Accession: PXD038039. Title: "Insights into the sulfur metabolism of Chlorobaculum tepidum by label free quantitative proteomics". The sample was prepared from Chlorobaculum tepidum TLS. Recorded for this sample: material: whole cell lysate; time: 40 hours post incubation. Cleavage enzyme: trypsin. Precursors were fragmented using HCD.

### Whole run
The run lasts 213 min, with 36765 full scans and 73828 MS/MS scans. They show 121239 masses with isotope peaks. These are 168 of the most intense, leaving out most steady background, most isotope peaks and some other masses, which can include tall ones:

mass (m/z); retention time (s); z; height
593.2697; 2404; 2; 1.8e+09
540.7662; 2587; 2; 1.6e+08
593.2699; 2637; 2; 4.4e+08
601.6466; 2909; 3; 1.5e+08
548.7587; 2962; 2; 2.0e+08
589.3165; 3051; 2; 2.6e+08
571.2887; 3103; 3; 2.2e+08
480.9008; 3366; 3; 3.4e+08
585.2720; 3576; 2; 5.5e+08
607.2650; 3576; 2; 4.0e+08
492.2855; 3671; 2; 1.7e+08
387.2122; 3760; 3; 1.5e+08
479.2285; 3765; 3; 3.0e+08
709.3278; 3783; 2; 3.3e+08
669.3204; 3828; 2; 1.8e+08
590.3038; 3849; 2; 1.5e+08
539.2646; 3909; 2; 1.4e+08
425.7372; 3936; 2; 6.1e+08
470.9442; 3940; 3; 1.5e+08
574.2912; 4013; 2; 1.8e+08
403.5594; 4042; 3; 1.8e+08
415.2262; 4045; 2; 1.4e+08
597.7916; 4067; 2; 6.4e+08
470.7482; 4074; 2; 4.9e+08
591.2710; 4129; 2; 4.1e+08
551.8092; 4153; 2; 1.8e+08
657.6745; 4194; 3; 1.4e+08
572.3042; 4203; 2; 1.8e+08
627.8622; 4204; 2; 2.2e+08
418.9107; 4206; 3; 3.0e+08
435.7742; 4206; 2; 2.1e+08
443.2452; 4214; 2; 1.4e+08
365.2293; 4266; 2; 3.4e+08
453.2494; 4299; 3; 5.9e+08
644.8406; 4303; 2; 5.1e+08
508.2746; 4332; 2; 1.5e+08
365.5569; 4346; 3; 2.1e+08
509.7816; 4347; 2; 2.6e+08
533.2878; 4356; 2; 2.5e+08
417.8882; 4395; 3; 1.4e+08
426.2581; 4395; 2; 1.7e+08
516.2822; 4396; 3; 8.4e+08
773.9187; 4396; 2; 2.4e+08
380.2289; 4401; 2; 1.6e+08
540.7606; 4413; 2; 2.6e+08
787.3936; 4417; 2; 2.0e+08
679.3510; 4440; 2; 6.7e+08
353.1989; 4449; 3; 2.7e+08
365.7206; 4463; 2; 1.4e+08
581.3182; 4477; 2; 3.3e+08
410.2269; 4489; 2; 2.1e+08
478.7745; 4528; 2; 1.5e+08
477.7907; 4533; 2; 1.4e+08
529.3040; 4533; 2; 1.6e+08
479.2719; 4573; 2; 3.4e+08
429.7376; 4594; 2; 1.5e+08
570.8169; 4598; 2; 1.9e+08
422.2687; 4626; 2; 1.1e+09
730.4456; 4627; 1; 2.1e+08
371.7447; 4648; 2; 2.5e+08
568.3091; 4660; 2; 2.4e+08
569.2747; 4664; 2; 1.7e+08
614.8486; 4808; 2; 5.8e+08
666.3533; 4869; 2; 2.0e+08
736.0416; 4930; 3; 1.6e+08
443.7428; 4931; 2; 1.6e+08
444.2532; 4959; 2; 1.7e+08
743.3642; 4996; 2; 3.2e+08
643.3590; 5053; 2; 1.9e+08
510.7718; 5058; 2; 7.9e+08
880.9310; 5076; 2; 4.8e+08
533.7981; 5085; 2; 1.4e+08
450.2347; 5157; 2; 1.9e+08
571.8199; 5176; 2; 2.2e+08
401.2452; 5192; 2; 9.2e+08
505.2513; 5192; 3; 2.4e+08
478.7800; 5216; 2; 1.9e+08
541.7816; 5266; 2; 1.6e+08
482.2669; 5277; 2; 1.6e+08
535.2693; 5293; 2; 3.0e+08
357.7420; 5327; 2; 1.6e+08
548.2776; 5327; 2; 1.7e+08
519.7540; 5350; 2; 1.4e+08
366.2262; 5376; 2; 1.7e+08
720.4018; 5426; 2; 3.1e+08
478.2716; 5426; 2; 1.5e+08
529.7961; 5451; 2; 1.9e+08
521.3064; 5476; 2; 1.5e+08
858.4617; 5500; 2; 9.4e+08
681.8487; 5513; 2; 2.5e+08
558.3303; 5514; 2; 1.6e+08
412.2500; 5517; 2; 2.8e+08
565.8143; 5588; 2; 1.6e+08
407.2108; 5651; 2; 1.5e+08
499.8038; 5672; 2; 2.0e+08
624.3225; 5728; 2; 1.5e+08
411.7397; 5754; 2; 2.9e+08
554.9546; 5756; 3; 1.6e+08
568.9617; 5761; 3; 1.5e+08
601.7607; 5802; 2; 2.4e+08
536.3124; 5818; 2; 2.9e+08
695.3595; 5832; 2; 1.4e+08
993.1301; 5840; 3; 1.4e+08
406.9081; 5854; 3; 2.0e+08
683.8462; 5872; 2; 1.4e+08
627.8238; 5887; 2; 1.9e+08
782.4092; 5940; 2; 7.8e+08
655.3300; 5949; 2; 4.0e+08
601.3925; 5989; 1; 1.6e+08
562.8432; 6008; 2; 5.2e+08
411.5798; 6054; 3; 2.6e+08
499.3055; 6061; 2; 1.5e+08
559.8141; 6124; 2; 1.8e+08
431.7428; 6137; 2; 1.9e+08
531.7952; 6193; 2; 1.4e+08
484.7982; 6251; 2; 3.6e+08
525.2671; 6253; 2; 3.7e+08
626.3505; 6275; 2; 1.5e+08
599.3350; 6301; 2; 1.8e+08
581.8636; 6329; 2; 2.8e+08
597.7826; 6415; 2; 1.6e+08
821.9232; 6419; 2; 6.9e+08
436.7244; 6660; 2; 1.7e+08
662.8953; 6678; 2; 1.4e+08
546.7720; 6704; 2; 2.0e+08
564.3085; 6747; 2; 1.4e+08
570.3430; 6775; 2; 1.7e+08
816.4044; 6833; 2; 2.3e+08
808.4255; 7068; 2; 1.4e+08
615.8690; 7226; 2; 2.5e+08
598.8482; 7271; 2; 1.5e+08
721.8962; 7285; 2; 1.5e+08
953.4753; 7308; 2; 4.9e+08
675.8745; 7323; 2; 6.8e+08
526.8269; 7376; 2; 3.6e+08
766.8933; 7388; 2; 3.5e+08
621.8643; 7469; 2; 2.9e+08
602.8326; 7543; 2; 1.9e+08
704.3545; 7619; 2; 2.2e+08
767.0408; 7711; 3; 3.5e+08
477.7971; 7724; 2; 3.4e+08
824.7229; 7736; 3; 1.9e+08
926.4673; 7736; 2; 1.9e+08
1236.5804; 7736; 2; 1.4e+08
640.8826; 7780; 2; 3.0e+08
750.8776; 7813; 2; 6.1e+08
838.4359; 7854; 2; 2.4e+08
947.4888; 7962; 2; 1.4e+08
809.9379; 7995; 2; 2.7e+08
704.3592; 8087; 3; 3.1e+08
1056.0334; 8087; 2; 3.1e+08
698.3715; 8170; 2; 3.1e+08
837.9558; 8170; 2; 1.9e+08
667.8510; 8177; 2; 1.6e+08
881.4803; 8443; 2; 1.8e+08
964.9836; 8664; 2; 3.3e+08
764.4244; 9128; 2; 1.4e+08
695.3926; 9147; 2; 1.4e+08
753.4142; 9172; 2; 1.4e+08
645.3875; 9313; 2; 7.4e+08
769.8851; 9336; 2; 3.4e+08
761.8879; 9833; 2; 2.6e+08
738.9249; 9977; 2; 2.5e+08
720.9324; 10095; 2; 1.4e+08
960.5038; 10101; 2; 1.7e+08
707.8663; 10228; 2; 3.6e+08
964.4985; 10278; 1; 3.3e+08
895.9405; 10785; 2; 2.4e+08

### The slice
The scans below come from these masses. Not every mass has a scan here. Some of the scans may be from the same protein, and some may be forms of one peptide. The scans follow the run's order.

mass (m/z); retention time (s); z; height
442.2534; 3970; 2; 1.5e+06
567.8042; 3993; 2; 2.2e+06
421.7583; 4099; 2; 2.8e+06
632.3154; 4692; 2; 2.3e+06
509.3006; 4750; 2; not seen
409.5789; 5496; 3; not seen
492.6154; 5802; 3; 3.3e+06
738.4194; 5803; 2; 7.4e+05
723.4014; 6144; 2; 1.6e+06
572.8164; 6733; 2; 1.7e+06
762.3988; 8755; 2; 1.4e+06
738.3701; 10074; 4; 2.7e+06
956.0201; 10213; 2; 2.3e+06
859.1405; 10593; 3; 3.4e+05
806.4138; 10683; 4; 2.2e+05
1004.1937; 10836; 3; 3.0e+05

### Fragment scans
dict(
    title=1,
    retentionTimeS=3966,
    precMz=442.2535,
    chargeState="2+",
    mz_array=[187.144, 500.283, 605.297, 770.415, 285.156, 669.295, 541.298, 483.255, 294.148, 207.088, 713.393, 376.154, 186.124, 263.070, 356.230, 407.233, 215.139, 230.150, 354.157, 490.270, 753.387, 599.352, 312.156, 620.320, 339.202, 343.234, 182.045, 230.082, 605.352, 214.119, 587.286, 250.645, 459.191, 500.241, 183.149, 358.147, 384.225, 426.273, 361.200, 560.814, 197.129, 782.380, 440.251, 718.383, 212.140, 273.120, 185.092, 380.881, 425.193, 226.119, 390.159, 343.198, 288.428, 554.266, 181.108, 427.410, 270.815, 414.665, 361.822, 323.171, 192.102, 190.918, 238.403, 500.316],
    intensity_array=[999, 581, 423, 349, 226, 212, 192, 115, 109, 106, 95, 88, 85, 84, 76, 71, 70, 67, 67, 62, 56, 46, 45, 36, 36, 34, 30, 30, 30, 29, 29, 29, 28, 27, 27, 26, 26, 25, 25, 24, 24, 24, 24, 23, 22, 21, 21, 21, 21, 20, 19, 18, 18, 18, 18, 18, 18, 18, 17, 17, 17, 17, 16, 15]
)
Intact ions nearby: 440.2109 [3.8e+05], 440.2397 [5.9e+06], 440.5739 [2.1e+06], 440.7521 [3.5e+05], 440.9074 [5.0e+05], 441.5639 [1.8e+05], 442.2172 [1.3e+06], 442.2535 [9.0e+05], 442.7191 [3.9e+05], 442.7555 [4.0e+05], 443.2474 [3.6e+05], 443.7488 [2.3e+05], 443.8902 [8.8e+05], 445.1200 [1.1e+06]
Interpretation: IGNVPLDR, probability 0.99
Marked peaks: y4++ at 250.645, y2-NH3 at 273.120, b3 at 285.156, a4 at 356.230, b4 at 384.225, y4-NH3 at 483.255, y4 at 500.283, y5 at 599.352, y6 at 713.393, y7-NH3 at 753.387, y7 at 770.415
Likely also present: TIDM[Oxidation]LM[Oxidation]K, charge 2, m/z 442.22; its peaks: b2 at 215.139, y2 at 294.148, y3 at 407.233, y4 at 554.266, y5 at 669.295, y6 at 782.380

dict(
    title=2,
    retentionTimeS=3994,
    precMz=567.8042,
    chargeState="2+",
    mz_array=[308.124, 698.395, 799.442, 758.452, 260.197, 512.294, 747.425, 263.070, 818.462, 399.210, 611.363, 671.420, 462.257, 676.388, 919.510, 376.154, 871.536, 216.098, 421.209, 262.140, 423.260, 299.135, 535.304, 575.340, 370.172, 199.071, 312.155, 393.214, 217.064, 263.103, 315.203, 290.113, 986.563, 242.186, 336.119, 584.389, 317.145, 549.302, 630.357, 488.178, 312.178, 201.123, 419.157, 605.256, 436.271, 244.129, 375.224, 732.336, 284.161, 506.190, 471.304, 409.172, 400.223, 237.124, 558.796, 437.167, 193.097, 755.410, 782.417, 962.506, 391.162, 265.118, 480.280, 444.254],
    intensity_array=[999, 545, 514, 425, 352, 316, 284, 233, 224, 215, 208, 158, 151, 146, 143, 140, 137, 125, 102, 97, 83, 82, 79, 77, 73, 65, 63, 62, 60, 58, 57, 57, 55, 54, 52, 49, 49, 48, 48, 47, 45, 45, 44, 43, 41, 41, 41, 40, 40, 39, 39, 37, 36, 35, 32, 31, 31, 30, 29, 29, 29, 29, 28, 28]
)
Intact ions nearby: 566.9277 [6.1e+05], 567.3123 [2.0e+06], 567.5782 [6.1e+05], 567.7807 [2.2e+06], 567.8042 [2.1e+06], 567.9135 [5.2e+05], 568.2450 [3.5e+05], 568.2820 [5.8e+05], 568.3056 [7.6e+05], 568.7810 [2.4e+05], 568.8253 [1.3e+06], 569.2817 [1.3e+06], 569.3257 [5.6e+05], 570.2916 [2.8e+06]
Interpretation: SGATAATISIDK, probability 0.99
Marked peaks: b3 at 216.098, y2-H2O at 244.129, y2 at 262.140, b4-H2O at 299.135, b4 at 317.145, b5-H2O at 370.172, y3 at 375.224, y4 at 462.257, precursor-H2O++ at 558.796, y5 at 575.340, y6 at 676.388, y7 at 747.425, y8 at 818.462, y9 at 919.510

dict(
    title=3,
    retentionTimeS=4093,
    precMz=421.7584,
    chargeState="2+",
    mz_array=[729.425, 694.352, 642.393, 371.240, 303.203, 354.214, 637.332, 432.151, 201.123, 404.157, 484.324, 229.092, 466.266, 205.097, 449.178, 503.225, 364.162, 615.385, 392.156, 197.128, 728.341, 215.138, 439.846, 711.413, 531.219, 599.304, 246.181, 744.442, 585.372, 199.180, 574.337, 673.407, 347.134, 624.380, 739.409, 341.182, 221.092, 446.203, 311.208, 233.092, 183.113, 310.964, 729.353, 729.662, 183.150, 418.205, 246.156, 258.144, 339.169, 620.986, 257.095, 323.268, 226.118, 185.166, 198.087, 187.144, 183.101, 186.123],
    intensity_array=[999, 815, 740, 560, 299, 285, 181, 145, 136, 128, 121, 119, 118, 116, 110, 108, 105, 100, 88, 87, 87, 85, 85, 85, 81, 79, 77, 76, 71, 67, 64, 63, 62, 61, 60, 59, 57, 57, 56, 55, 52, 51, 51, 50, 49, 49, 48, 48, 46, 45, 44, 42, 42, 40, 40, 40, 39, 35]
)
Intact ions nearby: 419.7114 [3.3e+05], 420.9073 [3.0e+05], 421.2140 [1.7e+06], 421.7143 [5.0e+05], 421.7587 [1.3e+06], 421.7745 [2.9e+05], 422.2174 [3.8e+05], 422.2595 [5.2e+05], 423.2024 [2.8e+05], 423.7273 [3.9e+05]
Interpretation: LSGTIPVR, probability 0.99
Marked peaks: b2-H2O at 183.113, internal TI-CO at 187.144, internal PV at 197.128, b2 at 201.123, internal TI at 215.138, b3 at 258.144, b4-H2O at 341.182, y3-NH3 at 354.214, y3 at 371.240, y4 at 484.324, y5 at 585.372, y6-H2O at 624.380, y6 at 642.393, y7-H2O at 711.413, y7 at 729.425

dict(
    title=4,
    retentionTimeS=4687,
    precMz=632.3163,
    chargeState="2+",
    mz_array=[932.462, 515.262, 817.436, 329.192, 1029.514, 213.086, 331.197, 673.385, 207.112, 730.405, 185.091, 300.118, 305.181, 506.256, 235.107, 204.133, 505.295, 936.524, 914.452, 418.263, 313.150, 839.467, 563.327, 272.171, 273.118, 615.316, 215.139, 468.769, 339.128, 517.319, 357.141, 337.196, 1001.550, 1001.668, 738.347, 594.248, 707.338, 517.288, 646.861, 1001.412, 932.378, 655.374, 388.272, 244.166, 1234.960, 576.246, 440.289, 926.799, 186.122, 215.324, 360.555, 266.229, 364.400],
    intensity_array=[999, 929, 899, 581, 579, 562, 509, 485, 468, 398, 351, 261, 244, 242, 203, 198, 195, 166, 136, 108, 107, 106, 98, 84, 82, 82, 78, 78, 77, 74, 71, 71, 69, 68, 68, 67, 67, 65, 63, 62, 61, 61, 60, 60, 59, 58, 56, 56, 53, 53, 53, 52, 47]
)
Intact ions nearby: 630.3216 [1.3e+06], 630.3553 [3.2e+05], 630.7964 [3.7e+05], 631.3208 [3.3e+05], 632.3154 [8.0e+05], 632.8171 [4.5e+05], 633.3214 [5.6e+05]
Interpretation: FSPDSGPASLTGK, probability 0.99
Marked peaks: internal SP at 185.091, y2-H2O at 186.122, y2 at 204.133, a2 at 207.112, internal PD at 213.086, internal LT at 215.139, b2 at 235.107, internal SPD at 300.118, y3 at 305.181, internal SGPA at 313.150, y7++ at 337.196, internal PDSG at 357.141, y4 at 418.263, y5 at 505.295, y11-H2O++ at 506.256, y11++ at 515.262, y7-H2O at 655.374, y7 at 673.385, y8 at 730.405, y9 at 817.436, y10-H2O at 914.452, y10 at 932.462, y11 at 1029.514

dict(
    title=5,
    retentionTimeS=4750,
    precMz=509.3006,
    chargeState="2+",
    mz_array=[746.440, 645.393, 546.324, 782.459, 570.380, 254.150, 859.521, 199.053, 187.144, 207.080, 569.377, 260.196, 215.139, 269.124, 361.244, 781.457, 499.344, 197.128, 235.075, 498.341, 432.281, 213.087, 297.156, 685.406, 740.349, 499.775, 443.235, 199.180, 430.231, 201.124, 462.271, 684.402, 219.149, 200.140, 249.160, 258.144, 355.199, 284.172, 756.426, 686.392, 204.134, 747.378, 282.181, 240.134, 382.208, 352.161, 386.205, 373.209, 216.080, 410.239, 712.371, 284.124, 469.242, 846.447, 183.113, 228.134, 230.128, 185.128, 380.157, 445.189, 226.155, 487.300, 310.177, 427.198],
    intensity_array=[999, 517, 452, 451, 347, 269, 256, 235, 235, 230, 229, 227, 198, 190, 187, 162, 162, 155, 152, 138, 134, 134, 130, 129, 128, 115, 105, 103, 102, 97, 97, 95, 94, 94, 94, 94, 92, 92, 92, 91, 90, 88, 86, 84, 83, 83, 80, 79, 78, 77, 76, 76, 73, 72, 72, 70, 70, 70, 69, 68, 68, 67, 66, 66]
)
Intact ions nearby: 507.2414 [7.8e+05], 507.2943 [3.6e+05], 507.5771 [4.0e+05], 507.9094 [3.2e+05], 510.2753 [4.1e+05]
Interpretation: GTLTVNATLK, probability 0.99
Marked peaks: b3-H2O at 254.150, y2 at 260.196, b4-H2O at 355.199, y3 at 361.244, b4 at 373.209, internal TVNA at 386.205, y4 at 432.281, y5 at 546.324, y6 at 645.393, y7 at 746.440, y8 at 859.521
Likely also present: M[Oxidation]SPDAPIIR, charge 2, m/z 508.27; its peaks: b2 at 235.075, y4 at 498.341, y5 at 569.377, y6 at 684.402, y7 at 781.457

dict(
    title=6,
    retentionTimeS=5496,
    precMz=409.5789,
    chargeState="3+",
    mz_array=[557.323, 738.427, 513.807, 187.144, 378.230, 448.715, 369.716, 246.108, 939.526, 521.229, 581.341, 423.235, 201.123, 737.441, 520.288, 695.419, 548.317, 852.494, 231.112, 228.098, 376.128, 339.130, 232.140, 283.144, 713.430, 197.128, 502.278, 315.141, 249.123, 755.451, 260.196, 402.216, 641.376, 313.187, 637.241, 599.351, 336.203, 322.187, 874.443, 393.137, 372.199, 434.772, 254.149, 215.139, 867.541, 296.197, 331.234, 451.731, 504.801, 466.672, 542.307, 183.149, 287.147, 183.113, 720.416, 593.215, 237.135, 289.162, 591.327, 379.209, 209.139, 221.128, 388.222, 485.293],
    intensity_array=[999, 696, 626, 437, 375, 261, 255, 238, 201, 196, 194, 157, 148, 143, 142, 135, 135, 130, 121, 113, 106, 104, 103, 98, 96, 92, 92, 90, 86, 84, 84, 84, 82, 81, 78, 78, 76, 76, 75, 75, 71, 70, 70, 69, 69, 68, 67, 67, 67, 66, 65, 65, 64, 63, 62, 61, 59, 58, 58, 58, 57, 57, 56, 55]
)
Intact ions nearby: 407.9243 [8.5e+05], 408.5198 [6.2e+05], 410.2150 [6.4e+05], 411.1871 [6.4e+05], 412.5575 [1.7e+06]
Interpretation: LSGTIPVRIDR, probability 0.99
Marked peaks: b2-H2O at 183.113, internal TI-CO at 187.144, internal PV at 197.128, b2 at 201.123, internal TI at 215.139, internal SGT-H2O at 228.098, internal SGT at 246.108, y6-NH3++ at 369.716, y6++ at 378.230, y7++ at 434.772, y8++ at 485.293, y9-H2O++ at 504.801, y9++ at 513.807, y4-NH3 at 542.307, y10-H2O++ at 548.317, y10++ at 557.323, internal PVRID at 581.341, y5-NH3 at 641.376, y6-H2O at 737.441, y6-NH3 at 738.427, y6 at 755.451

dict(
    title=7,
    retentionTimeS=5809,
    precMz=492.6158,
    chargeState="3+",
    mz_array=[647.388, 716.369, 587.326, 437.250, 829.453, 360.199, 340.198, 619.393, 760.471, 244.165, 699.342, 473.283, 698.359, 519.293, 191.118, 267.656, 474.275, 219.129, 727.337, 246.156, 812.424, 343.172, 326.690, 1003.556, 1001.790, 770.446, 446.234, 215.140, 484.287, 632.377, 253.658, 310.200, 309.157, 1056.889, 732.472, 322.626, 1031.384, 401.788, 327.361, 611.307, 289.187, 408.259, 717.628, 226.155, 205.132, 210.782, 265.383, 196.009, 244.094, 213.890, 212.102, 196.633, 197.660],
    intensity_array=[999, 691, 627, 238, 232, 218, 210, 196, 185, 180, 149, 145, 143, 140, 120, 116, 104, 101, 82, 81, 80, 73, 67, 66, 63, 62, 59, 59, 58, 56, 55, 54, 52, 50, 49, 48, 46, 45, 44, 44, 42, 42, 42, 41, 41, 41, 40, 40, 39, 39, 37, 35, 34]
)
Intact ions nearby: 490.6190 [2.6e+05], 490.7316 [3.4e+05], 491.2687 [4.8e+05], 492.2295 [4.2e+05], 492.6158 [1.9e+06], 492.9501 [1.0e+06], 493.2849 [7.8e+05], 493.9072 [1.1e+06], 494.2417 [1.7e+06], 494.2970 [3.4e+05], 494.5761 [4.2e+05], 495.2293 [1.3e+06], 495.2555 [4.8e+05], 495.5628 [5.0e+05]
Interpretation: KPGGPPLIENLNAR, probability 0.99
Marked peaks: internal PGG at 212.102, b5++ at 219.129, b2 at 226.155, internal EN at 244.094, y2 at 246.156, b6++ at 267.656, internal PGGP at 309.157, b4 at 340.198, y3-NH3 at 343.172, y3 at 360.199, b5 at 437.250, y4 at 473.283, internal PGGPPL at 519.293, y5 at 587.326, a7 at 619.393, b7 at 647.388, y6-H2O at 698.359, y6-NH3 at 699.342, y6 at 716.369, a8 at 732.472, b8 at 760.471, y7-NH3 at 812.424, y7 at 829.453, b10 at 1003.556

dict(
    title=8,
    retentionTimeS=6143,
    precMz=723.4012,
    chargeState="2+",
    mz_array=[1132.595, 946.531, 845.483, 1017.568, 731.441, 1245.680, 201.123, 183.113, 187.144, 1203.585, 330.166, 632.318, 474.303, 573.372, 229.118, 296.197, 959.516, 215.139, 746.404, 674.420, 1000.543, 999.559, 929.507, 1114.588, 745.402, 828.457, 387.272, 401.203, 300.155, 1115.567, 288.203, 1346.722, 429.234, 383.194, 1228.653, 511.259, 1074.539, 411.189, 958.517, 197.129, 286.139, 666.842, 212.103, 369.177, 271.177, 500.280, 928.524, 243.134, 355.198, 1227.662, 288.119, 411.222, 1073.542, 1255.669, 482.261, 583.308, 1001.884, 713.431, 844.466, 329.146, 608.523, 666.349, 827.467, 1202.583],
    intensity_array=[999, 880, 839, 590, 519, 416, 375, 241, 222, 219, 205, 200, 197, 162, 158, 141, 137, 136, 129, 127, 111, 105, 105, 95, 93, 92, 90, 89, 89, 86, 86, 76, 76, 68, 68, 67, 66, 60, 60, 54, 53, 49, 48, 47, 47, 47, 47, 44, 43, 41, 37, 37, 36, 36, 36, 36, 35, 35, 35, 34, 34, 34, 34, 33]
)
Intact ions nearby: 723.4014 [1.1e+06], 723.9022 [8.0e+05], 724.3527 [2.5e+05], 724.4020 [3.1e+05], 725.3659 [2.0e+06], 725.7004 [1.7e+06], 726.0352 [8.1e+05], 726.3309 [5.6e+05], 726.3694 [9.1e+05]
Interpretation: VTLDATNGTVSVIR, probability 0.99
Marked peaks: b2-H2O at 183.113, internal TL-CO at 187.144, internal TL-H2O at 197.129, b2 at 201.123, internal TL at 215.139, internal LD at 229.118, y2-NH3 at 271.177, internal DAT at 288.119, y2 at 288.203, b3-H2O at 296.197, internal LDA at 300.155, internal TLD at 330.166, y3 at 387.272, internal TLDA at 401.203, b4-H2O at 411.222, b4 at 429.234, y4 at 474.303, b5-H2O at 482.261, y5 at 573.372, b6-H2O at 583.308, y6 at 674.420, y7-H2O at 713.431, y7 at 731.441, y8-H2O at 827.467, y8-NH3 at 828.457, y8 at 845.483, y9-H2O at 928.524, y9-NH3 at 929.507, y9 at 946.531, y10-H2O at 999.559, y10-NH3 at 1000.543, y10 at 1017.568, y11-H2O at 1114.588, y11-NH3 at 1115.567, y11 at 1132.595, y12-H2O at 1227.662, y12-NH3 at 1228.653, y12 at 1245.680, y13 at 1346.722

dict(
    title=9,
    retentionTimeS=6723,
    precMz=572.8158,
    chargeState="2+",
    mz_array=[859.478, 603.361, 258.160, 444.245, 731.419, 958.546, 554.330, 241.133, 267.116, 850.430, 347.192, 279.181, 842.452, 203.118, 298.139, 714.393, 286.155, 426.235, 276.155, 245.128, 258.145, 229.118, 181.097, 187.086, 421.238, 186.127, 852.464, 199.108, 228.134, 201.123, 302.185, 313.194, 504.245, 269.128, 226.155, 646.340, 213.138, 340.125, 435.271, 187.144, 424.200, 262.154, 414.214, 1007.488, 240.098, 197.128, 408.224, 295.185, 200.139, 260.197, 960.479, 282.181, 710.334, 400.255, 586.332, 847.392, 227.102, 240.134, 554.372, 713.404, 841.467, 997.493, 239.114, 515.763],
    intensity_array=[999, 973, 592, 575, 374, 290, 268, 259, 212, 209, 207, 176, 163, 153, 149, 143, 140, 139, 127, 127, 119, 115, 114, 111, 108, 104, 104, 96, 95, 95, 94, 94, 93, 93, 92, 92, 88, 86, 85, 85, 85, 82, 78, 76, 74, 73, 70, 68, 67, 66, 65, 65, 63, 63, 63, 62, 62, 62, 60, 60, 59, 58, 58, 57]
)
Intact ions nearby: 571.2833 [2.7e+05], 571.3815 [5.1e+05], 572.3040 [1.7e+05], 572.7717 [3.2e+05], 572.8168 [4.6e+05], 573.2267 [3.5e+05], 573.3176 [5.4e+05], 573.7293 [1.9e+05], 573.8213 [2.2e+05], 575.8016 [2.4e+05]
Interpretation: WVQQPALFR, probability 0.99
Marked peaks: internal VQ-CO at 200.139, internal VQ at 228.134, a2 at 258.160, internal PAL at 282.181, b2 at 286.155, y5++ at 302.185, b3 at 414.214, y3 at 435.271, y5-NH3 at 586.332, y5 at 603.361, y6-NH3 at 714.393, y6 at 731.419, y7-NH3 at 842.452, y7 at 859.478, y8 at 958.546
Likely also present: M[Oxidation]FGFAVEAEK, charge 2, m/z 572.77; its peaks: y2 at 276.155, y3 at 347.192, y6 at 646.340, y8 at 850.430, y9 at 997.493

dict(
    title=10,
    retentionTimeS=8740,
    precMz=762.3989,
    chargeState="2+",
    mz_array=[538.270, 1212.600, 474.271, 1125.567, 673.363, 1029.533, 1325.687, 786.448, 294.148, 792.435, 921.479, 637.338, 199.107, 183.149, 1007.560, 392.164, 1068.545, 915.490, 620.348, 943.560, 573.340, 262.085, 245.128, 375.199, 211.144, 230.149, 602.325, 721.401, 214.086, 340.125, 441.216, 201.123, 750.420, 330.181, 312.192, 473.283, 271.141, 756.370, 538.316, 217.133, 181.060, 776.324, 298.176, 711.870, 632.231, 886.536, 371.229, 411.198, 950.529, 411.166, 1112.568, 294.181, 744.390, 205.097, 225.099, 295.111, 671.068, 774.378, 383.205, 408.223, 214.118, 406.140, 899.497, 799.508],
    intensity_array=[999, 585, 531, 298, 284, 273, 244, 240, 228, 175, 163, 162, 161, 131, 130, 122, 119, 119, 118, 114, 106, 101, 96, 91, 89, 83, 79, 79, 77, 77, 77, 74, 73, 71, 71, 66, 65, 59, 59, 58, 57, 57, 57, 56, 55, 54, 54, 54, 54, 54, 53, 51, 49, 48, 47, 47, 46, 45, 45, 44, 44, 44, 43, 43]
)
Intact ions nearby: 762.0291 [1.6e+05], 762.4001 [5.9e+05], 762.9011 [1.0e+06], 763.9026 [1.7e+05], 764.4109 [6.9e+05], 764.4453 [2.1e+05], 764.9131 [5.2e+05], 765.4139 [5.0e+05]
Interpretation: TPLSGFEATFGLQR, probability 0.99
Marked peaks: b2 at 199.107, b3-H2O at 294.181, internal PLS at 298.176, b3 at 312.192, y4 at 473.283, y5 at 620.348, y13++ at 711.870, y6 at 721.401, y7 at 792.435, y8 at 921.479, y9 at 1068.545, y10 at 1125.567, y11 at 1212.600, y12 at 1325.687
Likely also present: VGVNM[Oxidation]GSLIVPFM[Oxidation]K, charge 2, m/z 762.40; its peaks: y2 at 294.148, y3 at 441.216, y4 at 538.270, y5 at 637.338, y6 at 750.420, b8 at 774.378, y9 at 1007.560

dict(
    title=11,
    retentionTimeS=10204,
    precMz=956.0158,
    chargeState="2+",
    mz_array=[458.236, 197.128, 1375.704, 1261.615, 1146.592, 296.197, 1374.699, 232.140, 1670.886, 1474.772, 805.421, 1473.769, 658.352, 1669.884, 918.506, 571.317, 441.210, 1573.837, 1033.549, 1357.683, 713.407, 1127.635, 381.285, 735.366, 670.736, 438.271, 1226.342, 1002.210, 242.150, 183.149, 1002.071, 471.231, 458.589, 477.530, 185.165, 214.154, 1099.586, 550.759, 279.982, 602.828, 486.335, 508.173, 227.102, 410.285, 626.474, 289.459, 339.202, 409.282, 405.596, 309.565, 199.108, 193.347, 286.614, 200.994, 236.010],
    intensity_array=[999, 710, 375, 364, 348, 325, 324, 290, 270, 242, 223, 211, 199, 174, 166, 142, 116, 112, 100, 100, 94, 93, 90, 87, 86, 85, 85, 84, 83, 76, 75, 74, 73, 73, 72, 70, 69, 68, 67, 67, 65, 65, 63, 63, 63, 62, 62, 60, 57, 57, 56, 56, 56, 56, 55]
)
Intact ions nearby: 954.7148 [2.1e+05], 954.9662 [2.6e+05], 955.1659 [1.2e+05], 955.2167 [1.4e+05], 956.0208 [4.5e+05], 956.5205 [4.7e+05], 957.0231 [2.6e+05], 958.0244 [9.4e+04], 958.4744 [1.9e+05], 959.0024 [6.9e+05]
Interpretation: GAIPVVLDNNLFSIPEGR, probability 0.99
Marked peaks: internal PV at 197.128, internal PE-CO at 199.108, a3 at 214.154, internal PE at 227.102, y2 at 232.140, b3 at 242.150, internal PVV at 296.197, b4 at 339.202, internal IPVV at 409.282, b5 at 438.271, y4-NH3 at 441.210, y4 at 458.236, y5 at 571.317, y6 at 658.352, y7 at 805.421, y8 at 918.506, y10 at 1146.592, y11 at 1261.615, y12-NH3 at 1357.683, y12 at 1374.699, y12 iso1 at 1375.704, y13 at 1473.769, y13 iso1 at 1474.772, y15 at 1669.884, y15 iso1 at 1670.886

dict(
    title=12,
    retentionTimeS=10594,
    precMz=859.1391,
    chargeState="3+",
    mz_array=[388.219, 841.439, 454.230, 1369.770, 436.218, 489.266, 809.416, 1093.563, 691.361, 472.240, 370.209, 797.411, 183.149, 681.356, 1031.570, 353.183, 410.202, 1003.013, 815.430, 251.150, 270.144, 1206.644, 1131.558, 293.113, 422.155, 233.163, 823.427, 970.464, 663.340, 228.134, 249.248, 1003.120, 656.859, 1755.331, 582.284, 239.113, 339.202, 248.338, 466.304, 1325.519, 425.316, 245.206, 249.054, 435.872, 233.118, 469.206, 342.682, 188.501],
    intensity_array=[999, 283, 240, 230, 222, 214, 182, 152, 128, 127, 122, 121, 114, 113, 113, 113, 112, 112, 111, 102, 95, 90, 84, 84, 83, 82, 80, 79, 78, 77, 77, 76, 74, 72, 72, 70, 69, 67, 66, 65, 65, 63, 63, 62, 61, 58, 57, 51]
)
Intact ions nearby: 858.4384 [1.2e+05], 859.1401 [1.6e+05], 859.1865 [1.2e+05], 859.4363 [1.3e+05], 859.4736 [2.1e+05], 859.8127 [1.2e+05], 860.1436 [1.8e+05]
Interpretation: HTETLVQLNGIPIQSLLDLQGASK, probability 0.90
Marked peaks: b2 at 239.113, b4 at 469.206, b5 at 582.284, b6-H2O at 663.340, b6 at 681.356, b7 at 809.416, y10 at 1031.570, b10 at 1093.563, b11 at 1206.644, y13 at 1369.770

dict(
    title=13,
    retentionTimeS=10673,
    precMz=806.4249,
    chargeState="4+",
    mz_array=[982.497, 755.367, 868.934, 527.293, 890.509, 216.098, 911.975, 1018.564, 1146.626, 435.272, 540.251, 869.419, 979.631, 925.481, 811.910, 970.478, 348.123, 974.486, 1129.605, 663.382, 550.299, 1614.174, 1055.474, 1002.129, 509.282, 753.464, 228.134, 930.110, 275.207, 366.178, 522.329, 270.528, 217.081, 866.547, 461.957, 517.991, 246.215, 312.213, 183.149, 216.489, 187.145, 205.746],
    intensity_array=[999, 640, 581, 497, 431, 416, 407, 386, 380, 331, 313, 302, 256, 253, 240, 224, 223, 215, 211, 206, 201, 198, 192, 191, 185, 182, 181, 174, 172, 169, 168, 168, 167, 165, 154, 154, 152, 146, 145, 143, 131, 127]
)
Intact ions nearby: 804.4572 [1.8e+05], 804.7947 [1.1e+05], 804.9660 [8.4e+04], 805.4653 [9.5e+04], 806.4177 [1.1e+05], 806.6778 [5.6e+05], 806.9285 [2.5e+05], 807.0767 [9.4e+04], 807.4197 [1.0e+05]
Interpretation: GRNPDFQNNRPVNLNLNIQQNLLDLFR, probability 0.90
Marked peaks: internal NL at 228.134, y3 at 435.272, b5 at 540.251, y4 at 550.299, y5 at 663.382, b13++ at 755.367, b14++ at 811.910, b15++ at 868.934, y7 at 890.509, b16++ at 925.481, b17++ at 982.497, y8 at 1018.564, y9-NH3 at 1129.605, y9 at 1146.626

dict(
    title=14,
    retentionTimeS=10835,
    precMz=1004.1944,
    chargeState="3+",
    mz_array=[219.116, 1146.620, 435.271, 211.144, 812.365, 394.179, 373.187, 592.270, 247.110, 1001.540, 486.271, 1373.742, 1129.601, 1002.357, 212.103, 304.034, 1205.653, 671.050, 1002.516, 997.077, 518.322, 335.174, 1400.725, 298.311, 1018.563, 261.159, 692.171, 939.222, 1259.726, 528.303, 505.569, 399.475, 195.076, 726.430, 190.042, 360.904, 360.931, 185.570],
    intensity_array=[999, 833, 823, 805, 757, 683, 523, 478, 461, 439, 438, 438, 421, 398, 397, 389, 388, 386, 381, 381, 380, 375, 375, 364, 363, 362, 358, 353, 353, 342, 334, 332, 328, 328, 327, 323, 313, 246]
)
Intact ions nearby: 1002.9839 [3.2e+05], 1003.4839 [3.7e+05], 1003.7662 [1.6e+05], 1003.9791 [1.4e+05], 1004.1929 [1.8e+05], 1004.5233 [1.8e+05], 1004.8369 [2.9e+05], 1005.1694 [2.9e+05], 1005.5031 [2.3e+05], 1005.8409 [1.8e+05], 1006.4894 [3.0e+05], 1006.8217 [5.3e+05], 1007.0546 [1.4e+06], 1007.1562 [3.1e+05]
Interpretation: NPDFQNNRPVNLNLNIQQNLLDLFR isolated at M+1, probability 0.85
Marked peaks: b2-NH3 at 195.076, b2 at 212.103, y3 at 435.271, y8-NH3 at 1001.540, y8 at 1018.563, y9-NH3 at 1129.601, y9 at 1146.620, y10 at 1259.726, y11 at 1373.742

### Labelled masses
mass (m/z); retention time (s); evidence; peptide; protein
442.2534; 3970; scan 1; IGNVPLDR; Dicarboxylate transport domain-containing protein (Q8KBR3)
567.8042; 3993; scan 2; SGATAATISIDK; Dicarboxylate transport domain-containing protein (Q8KBR3)
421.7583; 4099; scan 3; LSGTIPVR; Dicarboxylate transport domain-containing protein (Q8KBR3)
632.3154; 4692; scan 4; FSPDSGPASLTGK; Dicarboxylate transport domain-containing protein (Q8KBR3)
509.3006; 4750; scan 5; GTLTVNATLK; Dicarboxylate transport domain-containing protein (Q8KBR3)
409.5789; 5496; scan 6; LSGTIPVRIDR; Dicarboxylate transport domain-containing protein (Q8KBR3)
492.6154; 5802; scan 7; KPGGPPLIENLNAR; Dicarboxylate transport domain-containing protein (Q8KBR3)
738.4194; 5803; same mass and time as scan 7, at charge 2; KPGGPPLIENLNAR; Dicarboxylate transport domain-containing protein (Q8KBR3)
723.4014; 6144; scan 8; VTLDATNGTVSVIR; Dicarboxylate transport domain-containing protein (Q8KBR3)
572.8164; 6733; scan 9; WVQQPALFR; Dicarboxylate transport domain-containing protein (Q8KBR3)
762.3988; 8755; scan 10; TPLSGFEATFGLQR; Dicarboxylate transport domain-containing protein (Q8KBR3)
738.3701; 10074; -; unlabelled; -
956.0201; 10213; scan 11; GAIPVVLDNNLFSIPEGR; Dicarboxylate transport domain-containing protein (Q8KBR3)
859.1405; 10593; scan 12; HTETLVQLNGIPIQSLLDLQGASK; Dicarboxylate transport domain-containing protein (Q8KBR3)
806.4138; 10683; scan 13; GRNPDFQNNRPVNLNLNIQQNLLDLFR; Dicarboxylate transport domain-containing protein (Q8KBR3)
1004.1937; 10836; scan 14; NPDFQNNRPVNLNLNIQQNLLDLFR isolated at M+1; Dicarboxylate transport domain-containing protein (Q8KBR3)

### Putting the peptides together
- Scans 1, 2, 3, 4, 5, 6, 7, 8, 9, 10, 11, 12, 13 and 14: 14 peptides of Dicarboxylate transport domain-containing protein (CT1721, Q8KBR3). These scans cover residues 182-190, 201-214, 256-276, 321-348, 372-383, 404-414, 472-481, 540-563, 572-589 and 649-675 of its 702 residues.